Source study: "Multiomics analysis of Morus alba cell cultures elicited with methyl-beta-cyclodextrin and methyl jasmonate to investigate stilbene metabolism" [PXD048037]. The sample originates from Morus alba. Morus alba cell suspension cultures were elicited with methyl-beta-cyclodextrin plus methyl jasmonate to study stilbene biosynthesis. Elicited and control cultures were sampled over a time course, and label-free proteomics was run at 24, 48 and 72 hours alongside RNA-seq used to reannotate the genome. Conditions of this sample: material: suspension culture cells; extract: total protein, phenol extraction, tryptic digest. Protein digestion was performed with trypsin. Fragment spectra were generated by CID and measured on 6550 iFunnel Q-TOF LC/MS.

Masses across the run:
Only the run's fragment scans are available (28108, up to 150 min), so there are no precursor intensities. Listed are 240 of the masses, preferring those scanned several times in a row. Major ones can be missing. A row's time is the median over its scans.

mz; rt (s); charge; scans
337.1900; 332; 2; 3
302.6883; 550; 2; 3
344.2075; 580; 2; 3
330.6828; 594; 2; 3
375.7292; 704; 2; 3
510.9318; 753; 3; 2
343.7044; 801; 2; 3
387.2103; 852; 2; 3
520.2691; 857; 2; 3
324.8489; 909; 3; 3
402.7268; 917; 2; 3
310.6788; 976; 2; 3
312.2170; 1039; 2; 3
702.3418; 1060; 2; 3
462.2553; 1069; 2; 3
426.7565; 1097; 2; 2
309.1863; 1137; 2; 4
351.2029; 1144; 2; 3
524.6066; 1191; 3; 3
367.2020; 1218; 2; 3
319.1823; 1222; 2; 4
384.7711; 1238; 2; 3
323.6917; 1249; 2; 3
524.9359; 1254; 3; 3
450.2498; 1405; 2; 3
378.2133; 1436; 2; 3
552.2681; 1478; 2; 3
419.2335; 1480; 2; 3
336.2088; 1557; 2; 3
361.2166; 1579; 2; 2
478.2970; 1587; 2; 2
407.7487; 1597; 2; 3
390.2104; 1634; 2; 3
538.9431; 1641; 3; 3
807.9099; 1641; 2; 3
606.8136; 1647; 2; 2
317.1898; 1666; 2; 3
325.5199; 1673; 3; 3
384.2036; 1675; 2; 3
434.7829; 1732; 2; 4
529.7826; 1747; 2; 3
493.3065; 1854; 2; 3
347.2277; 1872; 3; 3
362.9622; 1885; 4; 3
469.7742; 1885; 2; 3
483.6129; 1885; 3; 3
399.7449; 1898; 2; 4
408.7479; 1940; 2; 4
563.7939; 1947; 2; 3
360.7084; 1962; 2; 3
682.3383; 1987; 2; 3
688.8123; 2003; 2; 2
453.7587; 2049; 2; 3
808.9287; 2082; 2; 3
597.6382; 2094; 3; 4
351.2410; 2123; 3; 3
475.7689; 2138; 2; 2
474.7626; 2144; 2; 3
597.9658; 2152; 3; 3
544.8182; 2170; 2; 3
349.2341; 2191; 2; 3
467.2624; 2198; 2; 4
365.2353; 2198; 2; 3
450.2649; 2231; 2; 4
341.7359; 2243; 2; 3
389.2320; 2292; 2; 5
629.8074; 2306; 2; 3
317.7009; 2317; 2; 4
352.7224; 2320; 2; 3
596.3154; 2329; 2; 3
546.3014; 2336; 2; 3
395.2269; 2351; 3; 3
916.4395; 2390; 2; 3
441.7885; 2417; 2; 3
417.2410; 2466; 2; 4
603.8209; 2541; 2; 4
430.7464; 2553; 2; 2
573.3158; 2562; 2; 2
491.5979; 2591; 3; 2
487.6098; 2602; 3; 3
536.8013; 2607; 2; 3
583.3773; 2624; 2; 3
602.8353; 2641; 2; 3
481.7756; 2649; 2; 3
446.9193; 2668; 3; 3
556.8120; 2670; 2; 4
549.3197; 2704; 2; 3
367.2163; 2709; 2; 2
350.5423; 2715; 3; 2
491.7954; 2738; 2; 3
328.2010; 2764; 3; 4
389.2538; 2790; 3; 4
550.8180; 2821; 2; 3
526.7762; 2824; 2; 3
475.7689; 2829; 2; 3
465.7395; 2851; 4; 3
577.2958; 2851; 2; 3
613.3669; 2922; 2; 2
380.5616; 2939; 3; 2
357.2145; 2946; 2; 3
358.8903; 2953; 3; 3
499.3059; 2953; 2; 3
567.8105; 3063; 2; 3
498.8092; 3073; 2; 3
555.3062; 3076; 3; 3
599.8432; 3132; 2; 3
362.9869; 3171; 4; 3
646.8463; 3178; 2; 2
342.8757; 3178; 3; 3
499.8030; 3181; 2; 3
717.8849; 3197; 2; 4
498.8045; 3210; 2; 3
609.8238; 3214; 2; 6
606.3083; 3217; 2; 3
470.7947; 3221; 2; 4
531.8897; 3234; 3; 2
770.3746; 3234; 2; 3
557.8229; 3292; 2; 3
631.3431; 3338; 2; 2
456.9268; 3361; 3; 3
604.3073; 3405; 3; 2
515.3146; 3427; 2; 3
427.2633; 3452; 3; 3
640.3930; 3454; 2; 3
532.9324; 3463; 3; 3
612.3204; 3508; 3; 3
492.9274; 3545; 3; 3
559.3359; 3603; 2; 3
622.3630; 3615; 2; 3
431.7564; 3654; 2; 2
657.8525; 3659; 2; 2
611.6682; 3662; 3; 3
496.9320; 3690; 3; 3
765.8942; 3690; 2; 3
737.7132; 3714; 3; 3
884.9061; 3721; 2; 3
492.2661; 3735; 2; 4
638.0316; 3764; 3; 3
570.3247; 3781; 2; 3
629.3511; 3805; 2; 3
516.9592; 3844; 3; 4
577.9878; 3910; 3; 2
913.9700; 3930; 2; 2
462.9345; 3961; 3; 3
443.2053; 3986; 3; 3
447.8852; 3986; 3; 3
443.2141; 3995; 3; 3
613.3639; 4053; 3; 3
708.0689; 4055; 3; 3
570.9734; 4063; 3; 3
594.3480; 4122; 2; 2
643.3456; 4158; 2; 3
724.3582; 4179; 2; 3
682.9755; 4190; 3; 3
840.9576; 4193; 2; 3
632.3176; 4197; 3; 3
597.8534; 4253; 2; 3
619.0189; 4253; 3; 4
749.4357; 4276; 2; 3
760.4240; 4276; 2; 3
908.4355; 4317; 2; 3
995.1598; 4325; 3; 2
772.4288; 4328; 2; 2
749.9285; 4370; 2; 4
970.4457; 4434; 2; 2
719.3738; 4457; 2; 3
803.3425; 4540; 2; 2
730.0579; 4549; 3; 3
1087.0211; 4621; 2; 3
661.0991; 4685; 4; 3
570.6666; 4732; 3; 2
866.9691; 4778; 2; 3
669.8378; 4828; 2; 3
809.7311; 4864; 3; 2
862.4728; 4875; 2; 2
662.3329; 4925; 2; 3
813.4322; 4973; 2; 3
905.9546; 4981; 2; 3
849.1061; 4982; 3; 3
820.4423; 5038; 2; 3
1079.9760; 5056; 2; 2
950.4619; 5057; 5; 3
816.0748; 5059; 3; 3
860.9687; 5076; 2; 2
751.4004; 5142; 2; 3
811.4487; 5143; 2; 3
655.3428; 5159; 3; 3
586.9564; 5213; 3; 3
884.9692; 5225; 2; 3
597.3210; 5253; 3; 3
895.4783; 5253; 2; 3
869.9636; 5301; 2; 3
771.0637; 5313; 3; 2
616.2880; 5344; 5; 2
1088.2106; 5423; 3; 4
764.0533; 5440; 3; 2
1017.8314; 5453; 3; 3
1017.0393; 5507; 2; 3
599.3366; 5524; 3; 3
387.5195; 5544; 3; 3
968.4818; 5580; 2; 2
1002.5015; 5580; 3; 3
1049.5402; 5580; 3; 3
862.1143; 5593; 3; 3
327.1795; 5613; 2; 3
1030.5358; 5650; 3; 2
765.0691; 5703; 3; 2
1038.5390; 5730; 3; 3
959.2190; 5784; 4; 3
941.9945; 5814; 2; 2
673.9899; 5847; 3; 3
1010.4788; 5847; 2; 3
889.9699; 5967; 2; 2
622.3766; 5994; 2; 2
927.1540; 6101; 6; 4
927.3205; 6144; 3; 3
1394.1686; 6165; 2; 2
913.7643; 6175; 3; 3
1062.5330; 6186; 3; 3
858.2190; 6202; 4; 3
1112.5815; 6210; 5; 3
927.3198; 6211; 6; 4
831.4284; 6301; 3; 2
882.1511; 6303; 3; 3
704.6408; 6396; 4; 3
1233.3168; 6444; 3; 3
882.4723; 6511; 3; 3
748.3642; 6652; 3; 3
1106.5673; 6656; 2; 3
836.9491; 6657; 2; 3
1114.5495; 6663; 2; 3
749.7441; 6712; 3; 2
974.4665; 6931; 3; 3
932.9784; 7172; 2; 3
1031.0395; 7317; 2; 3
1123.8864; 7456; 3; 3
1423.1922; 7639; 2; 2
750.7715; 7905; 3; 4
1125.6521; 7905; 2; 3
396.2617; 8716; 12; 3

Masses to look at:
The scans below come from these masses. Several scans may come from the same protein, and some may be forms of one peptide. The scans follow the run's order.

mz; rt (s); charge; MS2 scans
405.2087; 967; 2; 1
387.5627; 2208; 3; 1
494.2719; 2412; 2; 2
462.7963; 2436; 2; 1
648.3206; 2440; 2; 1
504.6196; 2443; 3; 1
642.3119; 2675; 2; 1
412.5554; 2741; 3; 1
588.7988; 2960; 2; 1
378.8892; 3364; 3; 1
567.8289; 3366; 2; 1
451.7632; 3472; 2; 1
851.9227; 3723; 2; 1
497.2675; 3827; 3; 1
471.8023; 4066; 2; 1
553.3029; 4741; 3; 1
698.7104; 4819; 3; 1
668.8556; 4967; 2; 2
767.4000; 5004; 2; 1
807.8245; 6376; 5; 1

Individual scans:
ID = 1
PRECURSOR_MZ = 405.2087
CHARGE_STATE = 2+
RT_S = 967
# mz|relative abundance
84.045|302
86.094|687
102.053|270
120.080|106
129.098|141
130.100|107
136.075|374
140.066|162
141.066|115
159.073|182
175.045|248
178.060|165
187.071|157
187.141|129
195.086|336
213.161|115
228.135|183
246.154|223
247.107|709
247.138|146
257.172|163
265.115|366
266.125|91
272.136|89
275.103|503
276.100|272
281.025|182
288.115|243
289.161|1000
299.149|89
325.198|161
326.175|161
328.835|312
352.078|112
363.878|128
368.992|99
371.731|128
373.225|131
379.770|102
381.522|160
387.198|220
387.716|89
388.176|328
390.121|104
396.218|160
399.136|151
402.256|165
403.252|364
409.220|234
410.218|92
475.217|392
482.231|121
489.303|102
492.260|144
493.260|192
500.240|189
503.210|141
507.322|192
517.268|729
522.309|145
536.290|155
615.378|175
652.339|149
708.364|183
Assignment: TGELYAR - fairly confident, 90%
Assignments: 246.15 -> y2, 409.22 -> y3, 522.31 -> y4, 326.18 -> y5++, 708.36 -> y6, 159.07 -> b2, 288.12 -> b3, 141.07 -> b2-H2O, 84.05 -> imm(E-H2O), 86.09 -> imm(L/I), 102.05 -> imm(E), 136.08 -> imm(Y)

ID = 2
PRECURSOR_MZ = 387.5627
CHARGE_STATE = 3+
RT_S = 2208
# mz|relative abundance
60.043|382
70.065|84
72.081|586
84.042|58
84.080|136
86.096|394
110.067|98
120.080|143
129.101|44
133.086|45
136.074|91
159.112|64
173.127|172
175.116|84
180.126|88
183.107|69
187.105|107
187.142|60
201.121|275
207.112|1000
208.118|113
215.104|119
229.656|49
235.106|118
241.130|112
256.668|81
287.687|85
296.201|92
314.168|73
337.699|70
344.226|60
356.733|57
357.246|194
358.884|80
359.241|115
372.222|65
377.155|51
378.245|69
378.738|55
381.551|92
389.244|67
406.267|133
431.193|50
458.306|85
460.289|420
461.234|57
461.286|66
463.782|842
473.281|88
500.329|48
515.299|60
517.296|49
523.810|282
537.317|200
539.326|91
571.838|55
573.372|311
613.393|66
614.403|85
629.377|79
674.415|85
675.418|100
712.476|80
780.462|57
Assignment: SFDVVQKPLK - confident, 98%
Assignments: 357.25 -> y3, 613.39 -> y5, 712.48 -> y6, 356.73 -> y6++, 406.27 -> y7++, 463.78 -> y8++, 537.32 -> y9++, 235.11 -> b2, 129.10 -> y1-H2O, 431.19 -> b4-H2O, 60.04 -> a1, 207.11 -> a2, 381.55 -> parent-H2O+++, 314.17 -> int. DVV, 461.23 -> int. FDVV, 70.07 -> imm(P), 72.08 -> imm(V), 84.04 -> imm(Q-NH3), 84.08 -> imm(K-NH3), 86.10 -> imm(L/I), 120.08 -> imm(F)

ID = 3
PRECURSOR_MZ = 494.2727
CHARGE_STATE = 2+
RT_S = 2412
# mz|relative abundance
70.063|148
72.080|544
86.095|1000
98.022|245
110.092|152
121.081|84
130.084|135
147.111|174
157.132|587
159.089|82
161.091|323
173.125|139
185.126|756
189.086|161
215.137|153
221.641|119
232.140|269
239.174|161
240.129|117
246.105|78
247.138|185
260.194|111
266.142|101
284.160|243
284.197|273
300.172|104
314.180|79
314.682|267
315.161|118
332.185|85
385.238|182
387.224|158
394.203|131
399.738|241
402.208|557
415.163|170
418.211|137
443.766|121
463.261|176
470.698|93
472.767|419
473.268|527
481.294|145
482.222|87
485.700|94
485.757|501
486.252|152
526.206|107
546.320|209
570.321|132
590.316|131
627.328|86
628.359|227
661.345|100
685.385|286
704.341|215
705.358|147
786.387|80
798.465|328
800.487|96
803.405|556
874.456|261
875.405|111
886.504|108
Assignment: unassigned

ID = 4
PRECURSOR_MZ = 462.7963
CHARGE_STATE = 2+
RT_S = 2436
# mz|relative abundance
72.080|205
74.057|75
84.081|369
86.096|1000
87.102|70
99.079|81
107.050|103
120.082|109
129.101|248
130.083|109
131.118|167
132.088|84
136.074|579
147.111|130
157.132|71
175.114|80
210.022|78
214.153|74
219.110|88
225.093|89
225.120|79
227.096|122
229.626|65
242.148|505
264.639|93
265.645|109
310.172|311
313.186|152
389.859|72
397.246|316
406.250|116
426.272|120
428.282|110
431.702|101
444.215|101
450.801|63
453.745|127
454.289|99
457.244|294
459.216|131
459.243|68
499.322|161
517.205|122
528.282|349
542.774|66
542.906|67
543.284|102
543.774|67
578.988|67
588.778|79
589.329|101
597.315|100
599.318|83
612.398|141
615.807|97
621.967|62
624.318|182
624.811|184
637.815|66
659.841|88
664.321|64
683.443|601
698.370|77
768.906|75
Assignment: IQALAPIAK - confident, 99%
Assignments: 147.11 -> y1, 428.28 -> y4, 499.32 -> y5, 612.40 -> y6, 683.44 -> y7, 406.25 -> y8++, 242.15 -> b2, 313.19 -> b3, 426.27 -> b4, 129.10 -> y1-H2O, 130.08 -> y1-NH3, 225.12 -> b2-NH3, 214.15 -> a2, 454.29 -> parent-NH3++, 84.08 -> imm(K-NH3), 86.10 -> imm(L/I)

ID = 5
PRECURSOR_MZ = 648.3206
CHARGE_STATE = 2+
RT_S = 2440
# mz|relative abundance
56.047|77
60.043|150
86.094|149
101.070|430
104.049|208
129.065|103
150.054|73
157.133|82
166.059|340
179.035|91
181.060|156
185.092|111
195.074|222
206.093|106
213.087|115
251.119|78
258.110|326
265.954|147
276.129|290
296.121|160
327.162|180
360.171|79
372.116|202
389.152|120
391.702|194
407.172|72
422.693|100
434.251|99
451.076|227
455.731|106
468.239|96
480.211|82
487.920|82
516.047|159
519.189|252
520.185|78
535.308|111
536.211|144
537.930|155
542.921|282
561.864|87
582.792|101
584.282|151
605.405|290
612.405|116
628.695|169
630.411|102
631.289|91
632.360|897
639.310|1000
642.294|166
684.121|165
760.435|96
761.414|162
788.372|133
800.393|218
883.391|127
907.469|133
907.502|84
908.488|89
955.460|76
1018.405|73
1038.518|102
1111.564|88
Assignment: QEMFQPTSSIK - confident, 99%
Assignments: 535.31 -> y5, 632.36 -> y6, 760.44 -> y7, 907.50 -> y8, 1038.52 -> y9, 584.28 -> y10++, 258.11 -> b2, 389.15 -> b3, 536.21 -> b4, 372.12 -> b3-NH3, 519.19 -> b4-NH3, 101.07 -> a1, 639.31 -> parent-H2O++, 407.17 -> int. MFQ, 60.04 -> imm(S), 86.09 -> imm(L/I)

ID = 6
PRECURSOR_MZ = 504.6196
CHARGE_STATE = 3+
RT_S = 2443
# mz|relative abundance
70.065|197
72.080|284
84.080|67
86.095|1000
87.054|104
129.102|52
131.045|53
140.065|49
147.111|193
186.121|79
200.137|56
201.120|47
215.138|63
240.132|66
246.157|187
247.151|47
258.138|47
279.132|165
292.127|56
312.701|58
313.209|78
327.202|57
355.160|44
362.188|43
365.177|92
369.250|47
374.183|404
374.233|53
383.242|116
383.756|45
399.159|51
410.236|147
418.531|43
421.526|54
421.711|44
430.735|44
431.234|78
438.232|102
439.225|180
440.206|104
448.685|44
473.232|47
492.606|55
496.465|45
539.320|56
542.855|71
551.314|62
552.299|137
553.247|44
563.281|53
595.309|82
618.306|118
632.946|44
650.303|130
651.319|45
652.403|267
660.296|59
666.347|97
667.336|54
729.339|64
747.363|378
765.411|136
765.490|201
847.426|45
Assignment: LAKPEILPSTTDAR - fairly confident, 90%
Assignments: 246.16 -> y2, 563.28 -> y5, 650.30 -> y6, 747.36 -> y7, 374.18 -> y7++, 430.74 -> y8++, 539.32 -> b5, 652.40 -> b6, 765.49 -> b7, 383.24 -> b7++, 365.18 -> y7-H2O++, 70.07 -> imm(P), 84.08 -> imm(K-NH3), 86.10 -> imm(L/I)

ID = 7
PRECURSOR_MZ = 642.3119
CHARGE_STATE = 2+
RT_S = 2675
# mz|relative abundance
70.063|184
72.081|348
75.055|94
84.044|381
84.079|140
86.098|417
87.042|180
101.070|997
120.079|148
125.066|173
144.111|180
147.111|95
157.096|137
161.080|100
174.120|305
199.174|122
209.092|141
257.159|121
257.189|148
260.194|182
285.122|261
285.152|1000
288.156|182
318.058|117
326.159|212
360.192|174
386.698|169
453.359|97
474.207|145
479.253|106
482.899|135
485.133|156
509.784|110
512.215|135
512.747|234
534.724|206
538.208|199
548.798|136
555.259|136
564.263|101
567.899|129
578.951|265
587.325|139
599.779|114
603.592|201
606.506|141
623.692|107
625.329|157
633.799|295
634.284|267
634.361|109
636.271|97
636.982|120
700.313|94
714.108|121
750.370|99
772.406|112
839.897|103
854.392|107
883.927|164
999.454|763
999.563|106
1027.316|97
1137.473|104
Assignment: VGQPDC(+57.02)GYFLK - fairly confident, 90%
Assignments: 147.11 -> y1, 260.19 -> y2, 999.45 -> y8, 564.26 -> y9++, 157.10 -> b2, 285.15 -> b3, 555.26 -> y9-H2O++, 257.16 -> a3, 633.80 -> parent-NH3++, 70.06 -> imm(P), 72.08 -> imm(V), 84.04 -> imm(Q-NH3), 84.08 -> imm(K-NH3), 86.10 -> imm(L/I), 101.07 -> imm(Q), 120.08 -> imm(F)

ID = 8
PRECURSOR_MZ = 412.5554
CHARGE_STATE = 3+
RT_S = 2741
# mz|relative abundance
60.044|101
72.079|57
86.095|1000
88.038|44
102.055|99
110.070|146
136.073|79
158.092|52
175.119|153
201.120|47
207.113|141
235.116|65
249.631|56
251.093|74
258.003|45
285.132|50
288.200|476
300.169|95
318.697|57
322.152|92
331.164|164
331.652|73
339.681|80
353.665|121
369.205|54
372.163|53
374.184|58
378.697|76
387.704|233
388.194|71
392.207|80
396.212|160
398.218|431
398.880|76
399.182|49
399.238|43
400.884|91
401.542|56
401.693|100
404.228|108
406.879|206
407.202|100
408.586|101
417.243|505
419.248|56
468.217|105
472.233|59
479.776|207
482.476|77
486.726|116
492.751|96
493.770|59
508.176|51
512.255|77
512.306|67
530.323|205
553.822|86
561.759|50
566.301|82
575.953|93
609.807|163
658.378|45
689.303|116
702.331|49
Assignment: SFHK(+43.01)YLEIR - tentative, 60%; (+43.01)-SFHKYLEIR - doubtful, 25%
The fragments leave the site open.
Assignments (first sequence): 175.12 -> y1, 288.20 -> y2, 417.24 -> y3, 530.32 -> y4, 372.16 -> b3, 353.67 -> b5++, 158.09 -> y1-NH3, 399.24 -> y3-H2O, 566.30 -> y8-NH3++, 689.30 -> b5-NH3, 401.69 -> b6-NH3++, 60.04 -> a1, 207.11 -> a2, 406.88 -> parent-NH3+++, 285.13 -> int. FH, 86.10 -> imm(L/I), 102.06 -> imm(E), 110.07 -> imm(H), 136.07 -> imm(Y)

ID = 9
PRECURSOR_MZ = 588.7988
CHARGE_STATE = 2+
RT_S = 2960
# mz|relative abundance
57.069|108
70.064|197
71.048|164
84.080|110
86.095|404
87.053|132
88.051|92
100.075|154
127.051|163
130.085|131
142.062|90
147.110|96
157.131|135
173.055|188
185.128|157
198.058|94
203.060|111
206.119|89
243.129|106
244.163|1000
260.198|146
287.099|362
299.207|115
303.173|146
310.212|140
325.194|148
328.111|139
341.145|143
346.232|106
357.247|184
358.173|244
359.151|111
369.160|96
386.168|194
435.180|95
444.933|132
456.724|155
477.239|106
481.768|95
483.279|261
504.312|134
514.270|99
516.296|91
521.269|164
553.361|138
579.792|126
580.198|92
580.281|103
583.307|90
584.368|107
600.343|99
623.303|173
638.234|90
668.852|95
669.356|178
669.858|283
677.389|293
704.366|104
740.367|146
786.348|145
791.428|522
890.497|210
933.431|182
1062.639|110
Assignment: N(+0.98)GNVDTAFIPK - confident, 98%
Assignments: 244.16 -> y2, 357.25 -> y3, 504.31 -> y4, 791.43 -> y7, 890.50 -> y8, 173.06 -> b2, 287.10 -> b3, 386.17 -> b4, 933.43 -> b9, 130.09 -> y1-NH3, 358.17 -> a4, 579.79 -> parent-H2O++, 580.28 -> parent-NH3++, 70.06 -> imm(P), 84.08 -> imm(K-NH3), 86.10 -> imm(L/I)

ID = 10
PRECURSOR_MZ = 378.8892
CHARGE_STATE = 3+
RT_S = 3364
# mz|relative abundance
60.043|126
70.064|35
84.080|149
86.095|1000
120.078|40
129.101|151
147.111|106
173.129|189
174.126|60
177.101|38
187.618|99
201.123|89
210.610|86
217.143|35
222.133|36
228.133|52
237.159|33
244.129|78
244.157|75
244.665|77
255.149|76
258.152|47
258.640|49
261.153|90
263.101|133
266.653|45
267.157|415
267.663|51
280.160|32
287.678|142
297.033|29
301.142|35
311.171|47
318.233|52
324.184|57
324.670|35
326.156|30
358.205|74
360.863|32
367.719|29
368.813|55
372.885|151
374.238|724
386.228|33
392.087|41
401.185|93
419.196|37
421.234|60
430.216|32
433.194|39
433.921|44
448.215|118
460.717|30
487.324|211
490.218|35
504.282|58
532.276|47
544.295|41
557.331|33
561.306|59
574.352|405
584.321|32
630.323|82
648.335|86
Assignment: GKDFLSIINK - confident, 99%
Assignments: 147.11 -> y1, 261.15 -> y2, 374.24 -> y3, 487.32 -> y4, 574.35 -> y5, 287.68 -> y5++, 448.22 -> b4, 561.31 -> b5, 648.34 -> b6, 324.67 -> b6++, 129.10 -> y1-H2O, 244.13 -> y2-NH3, 557.33 -> y5-NH3, 430.22 -> b4-H2O, 630.32 -> b6-H2O, 372.89 -> parent-H2O+++, 173.13 -> int. LS-CO, 201.12 -> int. LS, 228.13 -> int. IN, 263.10 -> int. DF, 504.28 -> int. KDFL, 60.04 -> imm(S), 84.08 -> imm(K-NH3), 86.10 -> imm(L/I), 120.08 -> imm(F)

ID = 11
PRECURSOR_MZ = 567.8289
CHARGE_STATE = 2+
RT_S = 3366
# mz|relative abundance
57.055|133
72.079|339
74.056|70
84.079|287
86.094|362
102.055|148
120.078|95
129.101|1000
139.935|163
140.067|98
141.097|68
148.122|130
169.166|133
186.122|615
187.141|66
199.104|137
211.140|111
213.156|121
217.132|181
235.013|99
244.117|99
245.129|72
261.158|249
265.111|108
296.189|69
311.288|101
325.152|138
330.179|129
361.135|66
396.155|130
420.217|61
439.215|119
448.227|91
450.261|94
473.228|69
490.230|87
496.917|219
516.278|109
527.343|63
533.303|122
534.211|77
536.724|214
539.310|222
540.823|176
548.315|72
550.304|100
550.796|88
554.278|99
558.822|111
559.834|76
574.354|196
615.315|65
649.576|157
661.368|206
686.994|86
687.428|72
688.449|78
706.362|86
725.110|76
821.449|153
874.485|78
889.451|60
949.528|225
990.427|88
Assignment: GKDFLSIINK - confident, 99%
Assignments: 261.16 -> y2, 574.35 -> y5, 687.43 -> y6, 949.53 -> y8, 539.31 -> y9++, 186.12 -> b2, 448.23 -> b4, 874.49 -> b8, 129.10 -> y1-H2O, 558.82 -> parent-H2O++, 84.08 -> imm(K-NH3), 86.09 -> imm(L/I), 120.08 -> imm(F)

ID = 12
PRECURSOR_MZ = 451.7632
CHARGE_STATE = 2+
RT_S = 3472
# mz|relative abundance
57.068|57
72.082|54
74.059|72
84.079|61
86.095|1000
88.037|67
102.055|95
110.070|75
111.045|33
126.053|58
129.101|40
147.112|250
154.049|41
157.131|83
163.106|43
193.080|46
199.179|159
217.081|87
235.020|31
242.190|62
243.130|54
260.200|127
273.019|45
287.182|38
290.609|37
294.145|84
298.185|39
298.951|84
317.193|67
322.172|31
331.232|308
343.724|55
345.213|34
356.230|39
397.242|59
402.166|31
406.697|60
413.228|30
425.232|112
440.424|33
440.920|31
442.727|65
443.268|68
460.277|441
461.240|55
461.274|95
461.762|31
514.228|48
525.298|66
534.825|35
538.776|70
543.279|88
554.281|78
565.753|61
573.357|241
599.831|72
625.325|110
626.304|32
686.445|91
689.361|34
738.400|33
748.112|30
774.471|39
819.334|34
Assignment: ESLLEALK - confident, 99%
Assignments: 147.11 -> y1, 331.23 -> y3, 460.28 -> y4, 573.36 -> y5, 287.18 -> y5++, 686.45 -> y6, 343.72 -> y6++, 217.08 -> b2, 129.10 -> y1-H2O, 554.28 -> b5-H2O, 738.40 -> b7-H2O, 102.06 -> a1, 243.13 -> int. LE, 86.10 -> imm(L/I)

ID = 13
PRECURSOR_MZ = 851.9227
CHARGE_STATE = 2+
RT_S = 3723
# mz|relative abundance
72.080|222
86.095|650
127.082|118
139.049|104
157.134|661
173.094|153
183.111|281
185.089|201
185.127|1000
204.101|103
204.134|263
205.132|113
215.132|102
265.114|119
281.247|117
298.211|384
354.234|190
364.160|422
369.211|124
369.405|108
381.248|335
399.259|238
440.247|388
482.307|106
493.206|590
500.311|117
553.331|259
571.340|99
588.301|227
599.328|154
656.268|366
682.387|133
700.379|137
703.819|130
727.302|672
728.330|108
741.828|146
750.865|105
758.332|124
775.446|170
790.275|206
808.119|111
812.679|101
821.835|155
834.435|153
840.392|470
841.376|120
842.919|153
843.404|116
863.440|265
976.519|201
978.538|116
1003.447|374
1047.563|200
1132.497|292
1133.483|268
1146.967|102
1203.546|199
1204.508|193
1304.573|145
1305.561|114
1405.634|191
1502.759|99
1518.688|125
Assignment: IALTTAEYLAYEC(+57.02)GK - confident, 99%
Assignments: 204.13 -> y2, 364.16 -> y3, 493.21 -> y4, 656.27 -> y5, 727.30 -> y6, 840.39 -> y7, 1003.45 -> y8, 1132.50 -> y9, 1203.55 -> y10, 1304.57 -> y11, 1405.63 -> y12, 1518.69 -> y13, 185.13 -> b2, 298.21 -> b3, 399.26 -> b4, 500.31 -> b5, 571.34 -> b6, 700.38 -> b7, 863.44 -> b8, 976.52 -> b9, 1047.56 -> b10, 750.87 -> y13-H2O++, 381.25 -> b4-H2O, 553.33 -> b6-H2O, 682.39 -> b7-H2O, 157.13 -> a2, 842.92 -> parent-H2O++, 843.40 -> parent-NH3++, 86.10 -> imm(L/I)

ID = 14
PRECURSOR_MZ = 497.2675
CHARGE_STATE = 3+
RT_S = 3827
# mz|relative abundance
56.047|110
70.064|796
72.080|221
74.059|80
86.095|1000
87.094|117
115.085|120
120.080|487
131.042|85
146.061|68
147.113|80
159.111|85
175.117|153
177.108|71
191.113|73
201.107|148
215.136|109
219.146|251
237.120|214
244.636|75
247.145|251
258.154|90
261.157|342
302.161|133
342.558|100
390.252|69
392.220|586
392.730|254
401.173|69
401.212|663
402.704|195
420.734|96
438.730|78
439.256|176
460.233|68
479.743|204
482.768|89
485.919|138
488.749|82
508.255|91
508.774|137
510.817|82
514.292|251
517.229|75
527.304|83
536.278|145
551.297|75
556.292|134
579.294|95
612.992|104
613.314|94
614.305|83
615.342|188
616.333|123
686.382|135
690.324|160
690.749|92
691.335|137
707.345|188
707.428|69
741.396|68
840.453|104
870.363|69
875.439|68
Assignment: VFNFAAGPATLPER - confident, 99%
Assignments: 175.12 -> y1, 401.21 -> y3, 514.29 -> y4, 615.34 -> y5, 686.38 -> y6, 392.22 -> y7++, 840.45 -> y8, 420.73 -> y8++, 247.15 -> b2, 508.26 -> b4, 579.29 -> b5, 707.35 -> b7, 875.44 -> b9, 482.77 -> y10-H2O++, 556.29 -> y11-H2O++, 613.31 -> y12-H2O++, 690.32 -> b7-NH3, 219.15 -> a2, 551.30 -> a5, 215.14 -> int. TL, 70.06 -> imm(P), 72.08 -> imm(V), 74.06 -> imm(T), 86.10 -> imm(L/I), 120.08 -> imm(F)

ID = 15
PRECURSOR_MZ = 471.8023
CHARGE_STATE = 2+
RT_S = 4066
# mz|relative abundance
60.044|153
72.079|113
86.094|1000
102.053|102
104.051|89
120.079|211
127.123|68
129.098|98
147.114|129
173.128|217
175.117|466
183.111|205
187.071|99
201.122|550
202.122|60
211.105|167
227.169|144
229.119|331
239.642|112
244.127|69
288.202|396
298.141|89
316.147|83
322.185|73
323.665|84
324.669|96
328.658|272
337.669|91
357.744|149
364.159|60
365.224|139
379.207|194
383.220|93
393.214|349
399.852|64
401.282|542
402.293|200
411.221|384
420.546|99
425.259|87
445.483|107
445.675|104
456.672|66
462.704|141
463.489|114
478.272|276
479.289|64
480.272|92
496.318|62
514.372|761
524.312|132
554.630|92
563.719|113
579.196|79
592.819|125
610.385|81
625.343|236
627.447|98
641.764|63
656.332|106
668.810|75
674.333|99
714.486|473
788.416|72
Assignment: EVSLLLIR - confident, 99%
Assignments: 175.12 -> y1, 288.20 -> y2, 401.28 -> y3, 514.37 -> y4, 627.45 -> y5, 714.49 -> y6, 357.74 -> y6++, 229.12 -> b2, 316.15 -> b3, 211.11 -> b2-H2O, 298.14 -> b3-H2O, 411.22 -> b4-H2O, 524.31 -> b5-H2O, 102.05 -> a1, 201.12 -> a2, 60.04 -> imm(S), 72.08 -> imm(V), 86.09 -> imm(L/I)

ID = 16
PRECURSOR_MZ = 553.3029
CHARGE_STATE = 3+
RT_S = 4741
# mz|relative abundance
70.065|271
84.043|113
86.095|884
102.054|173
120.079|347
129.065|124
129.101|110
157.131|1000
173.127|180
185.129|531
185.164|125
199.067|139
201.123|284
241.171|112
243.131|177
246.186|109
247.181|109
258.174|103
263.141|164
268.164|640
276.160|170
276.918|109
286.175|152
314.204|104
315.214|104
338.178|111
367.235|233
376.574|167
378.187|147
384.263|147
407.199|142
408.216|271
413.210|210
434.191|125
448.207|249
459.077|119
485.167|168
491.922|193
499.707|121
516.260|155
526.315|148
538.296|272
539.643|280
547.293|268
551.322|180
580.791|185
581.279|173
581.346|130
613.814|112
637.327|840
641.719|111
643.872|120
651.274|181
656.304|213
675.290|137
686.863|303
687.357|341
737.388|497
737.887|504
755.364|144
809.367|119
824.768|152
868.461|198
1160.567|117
Assignment: ALTVIEYLVAHGSER - confident, 99%
Assignments: 448.21 -> y4, 656.30 -> y6, 378.19 -> y7++, 868.46 -> y8, 516.26 -> y9++, 1160.57 -> y10, 580.79 -> y10++, 637.33 -> y11++, 686.86 -> y12++, 737.39 -> y13++, 185.13 -> b2, 286.18 -> b3, 268.16 -> b3-H2O, 367.24 -> b4-H2O, 157.13 -> a2, 547.29 -> parent-H2O+++, 173.13 -> int. TV-CO, 201.12 -> int. TV, 243.13 -> int. IE, 314.20 -> int. LTV, 84.04 -> imm(E-H2O), 86.10 -> imm(L/I), 102.05 -> imm(E), 737.89 -> y13++ iso1

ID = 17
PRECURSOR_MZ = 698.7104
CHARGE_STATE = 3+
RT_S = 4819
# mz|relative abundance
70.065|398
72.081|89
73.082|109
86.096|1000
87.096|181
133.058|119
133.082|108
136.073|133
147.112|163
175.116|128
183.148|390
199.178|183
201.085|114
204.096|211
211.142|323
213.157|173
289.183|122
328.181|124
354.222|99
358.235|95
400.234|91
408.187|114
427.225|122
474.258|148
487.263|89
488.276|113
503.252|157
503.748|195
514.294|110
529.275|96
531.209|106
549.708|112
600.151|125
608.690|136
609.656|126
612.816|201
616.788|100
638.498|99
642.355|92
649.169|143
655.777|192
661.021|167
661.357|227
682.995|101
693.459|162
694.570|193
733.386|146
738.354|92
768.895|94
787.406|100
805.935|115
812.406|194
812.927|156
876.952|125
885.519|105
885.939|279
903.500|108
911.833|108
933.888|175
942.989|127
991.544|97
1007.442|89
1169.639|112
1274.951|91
Assignment: IPLFSAAGLPHSEIAAQICR - leaning, 75%
Assignments: 175.12 -> y1, 661.36 -> y6, 612.82 -> y11++, 733.39 -> y14++, 768.90 -> y15++, 812.41 -> y16++, 885.94 -> y17++, 211.14 -> b2, 876.95 -> y17-H2O++, 183.15 -> a2, 70.07 -> imm(P), 86.10 -> imm(L/I)

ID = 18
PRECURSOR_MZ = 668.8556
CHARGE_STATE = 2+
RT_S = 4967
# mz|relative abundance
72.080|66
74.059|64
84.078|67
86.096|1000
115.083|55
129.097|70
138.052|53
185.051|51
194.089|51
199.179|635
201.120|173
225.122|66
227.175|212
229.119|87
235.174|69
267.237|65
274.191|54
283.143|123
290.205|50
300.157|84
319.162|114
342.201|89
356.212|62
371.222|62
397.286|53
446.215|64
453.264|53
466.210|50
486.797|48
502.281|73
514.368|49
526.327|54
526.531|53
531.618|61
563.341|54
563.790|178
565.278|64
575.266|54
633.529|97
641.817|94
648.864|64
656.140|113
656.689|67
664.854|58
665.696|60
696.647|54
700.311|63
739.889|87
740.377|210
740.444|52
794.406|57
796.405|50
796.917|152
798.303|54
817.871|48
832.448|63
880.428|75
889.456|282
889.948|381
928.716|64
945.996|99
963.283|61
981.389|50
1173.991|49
Assignment: no reliable match

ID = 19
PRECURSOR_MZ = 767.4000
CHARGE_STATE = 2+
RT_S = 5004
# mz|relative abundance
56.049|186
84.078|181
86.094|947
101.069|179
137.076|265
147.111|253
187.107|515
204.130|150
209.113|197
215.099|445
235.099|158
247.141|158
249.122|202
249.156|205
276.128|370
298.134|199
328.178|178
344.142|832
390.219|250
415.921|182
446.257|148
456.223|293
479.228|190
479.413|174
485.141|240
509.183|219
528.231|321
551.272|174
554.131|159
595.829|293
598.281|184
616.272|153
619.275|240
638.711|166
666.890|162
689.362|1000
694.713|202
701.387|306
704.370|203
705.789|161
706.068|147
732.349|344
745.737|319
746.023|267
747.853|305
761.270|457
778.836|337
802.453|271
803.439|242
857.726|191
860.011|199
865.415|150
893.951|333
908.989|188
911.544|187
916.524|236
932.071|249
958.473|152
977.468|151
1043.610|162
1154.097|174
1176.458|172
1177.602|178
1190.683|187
Assignment: DVEFQLIPINMSK - confident, 99%
Assignments: 147.11 -> y1, 479.23 -> y4, 689.36 -> y6, 802.45 -> y7, 1043.61 -> y9, 1190.68 -> y10, 595.83 -> y10++, 215.10 -> b2, 344.14 -> b3, 619.28 -> b5, 732.35 -> b6, 701.39 -> y12-NH3++, 187.11 -> a2, 456.22 -> int. PINM, 86.09 -> imm(L/I), 101.07 -> imm(Q)

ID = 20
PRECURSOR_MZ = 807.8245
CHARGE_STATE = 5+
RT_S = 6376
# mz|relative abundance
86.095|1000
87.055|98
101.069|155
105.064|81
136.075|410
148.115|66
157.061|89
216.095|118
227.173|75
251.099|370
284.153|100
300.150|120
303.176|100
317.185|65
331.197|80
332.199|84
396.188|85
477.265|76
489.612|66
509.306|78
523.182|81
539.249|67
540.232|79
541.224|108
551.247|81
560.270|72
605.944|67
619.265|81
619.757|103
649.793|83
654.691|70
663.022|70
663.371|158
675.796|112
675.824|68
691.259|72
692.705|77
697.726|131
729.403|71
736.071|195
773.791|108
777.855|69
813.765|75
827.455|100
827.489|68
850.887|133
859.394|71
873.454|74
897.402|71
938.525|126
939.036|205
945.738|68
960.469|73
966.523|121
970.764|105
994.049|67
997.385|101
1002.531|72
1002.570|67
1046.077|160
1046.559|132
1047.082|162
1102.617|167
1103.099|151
Assignment: INTAHPNPDYSSAVSYLLSEANLLGLHSQILHFTPSK - tentative, 60%
Assignments: 331.20 -> y3, 938.53 -> y17++, 1046.56 -> y19++, 1103.10 -> y20++, 777.86 -> b15++, 859.39 -> b16++, 994.05 -> y18-H2O++, 850.89 -> b16-NH3++, 86.10 -> imm(L/I), 87.06 -> imm(N), 101.07 -> imm(Q), 136.08 -> imm(Y)

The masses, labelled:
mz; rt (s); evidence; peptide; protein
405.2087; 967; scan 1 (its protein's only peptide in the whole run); TGELYAR; NECAP PHear domain-containing protein (W9RYM3) (rests on one peptide)
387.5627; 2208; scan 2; SFDVVQKPLK; Zinc finger CCCH domain-containing protein 3 (W9SF52)
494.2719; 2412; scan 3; unassigned; -
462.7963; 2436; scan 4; IQALAPIAK; H/ACA ribonucleoprotein complex subunit 2 (W9R918)
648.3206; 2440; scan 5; QEMFQPTSSIK; Cysteine synthase (W9QLN4)
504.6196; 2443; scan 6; LAKPEILPSTTDAR; Peptidase M20 dimerisation domain-containing protein (W9QVS6)
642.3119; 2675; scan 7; VGQPDC(+57.02)GYFLK; Zinc finger CCCH domain-containing protein 3 (W9SF52)
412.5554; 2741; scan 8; SFHK(+43.01)YLEIR (site uncertain); Mitochondrial glycoprotein (W9S1Z5)
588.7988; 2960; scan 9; N(+0.98)GNVDTAFIPK; Biotin carboxylase (W9RVM8)
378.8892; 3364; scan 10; GKDFLSIINK; Phosphoserine aminotransferase (W9SMR2)
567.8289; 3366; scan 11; GKDFLSIINK; Phosphoserine aminotransferase (W9SMR2)
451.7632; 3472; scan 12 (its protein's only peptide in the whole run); ESLLEALK; Protein CutA (W9SDS0) (rests on one peptide)
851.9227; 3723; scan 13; IALTTAEYLAYEC(+57.02)GK; V-type proton ATPase subunit (W9QL95)
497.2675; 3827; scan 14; VFNFAAGPATLPER; Phosphoserine aminotransferase (W9SMR2)
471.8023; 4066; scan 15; EVSLLLIR; 26S proteasome non-ATPase regulatory subunit 10 (W9RCP0)
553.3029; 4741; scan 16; ALTVIEYLVAHGSER; ENTH domain-containing protein (W9RS28)
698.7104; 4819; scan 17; IPLFSAAGLPHSEIAAQICR (uncertain); V-type proton ATPase subunit (W9QL95), if the peptide is right
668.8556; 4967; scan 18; unassigned; -
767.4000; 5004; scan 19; DVEFQLIPINMSK; glutathione transferase (W9RF77)
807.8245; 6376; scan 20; INTAHPNPDYSSAVSYLLSEANLLGLHSQILHFTPSK (uncertain); Peptidase M20 dimerisation domain-containing protein (W9QVS6), if the peptide is right

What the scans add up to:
- Scans 2 and 7: 2 peptides of Zinc finger CCCH domain-containing protein 3 (L484_009826, W9SF52, Morus notabilis). These scans cover residues 90-100 and 394-403 of its 439 residues.
- Scans 10, 11 and 14: 2 peptides of Phosphoserine aminotransferase (L484_026578, W9SMR2, Morus notabilis). These scans cover residues 65-78 and 104-113 of its 422 residues.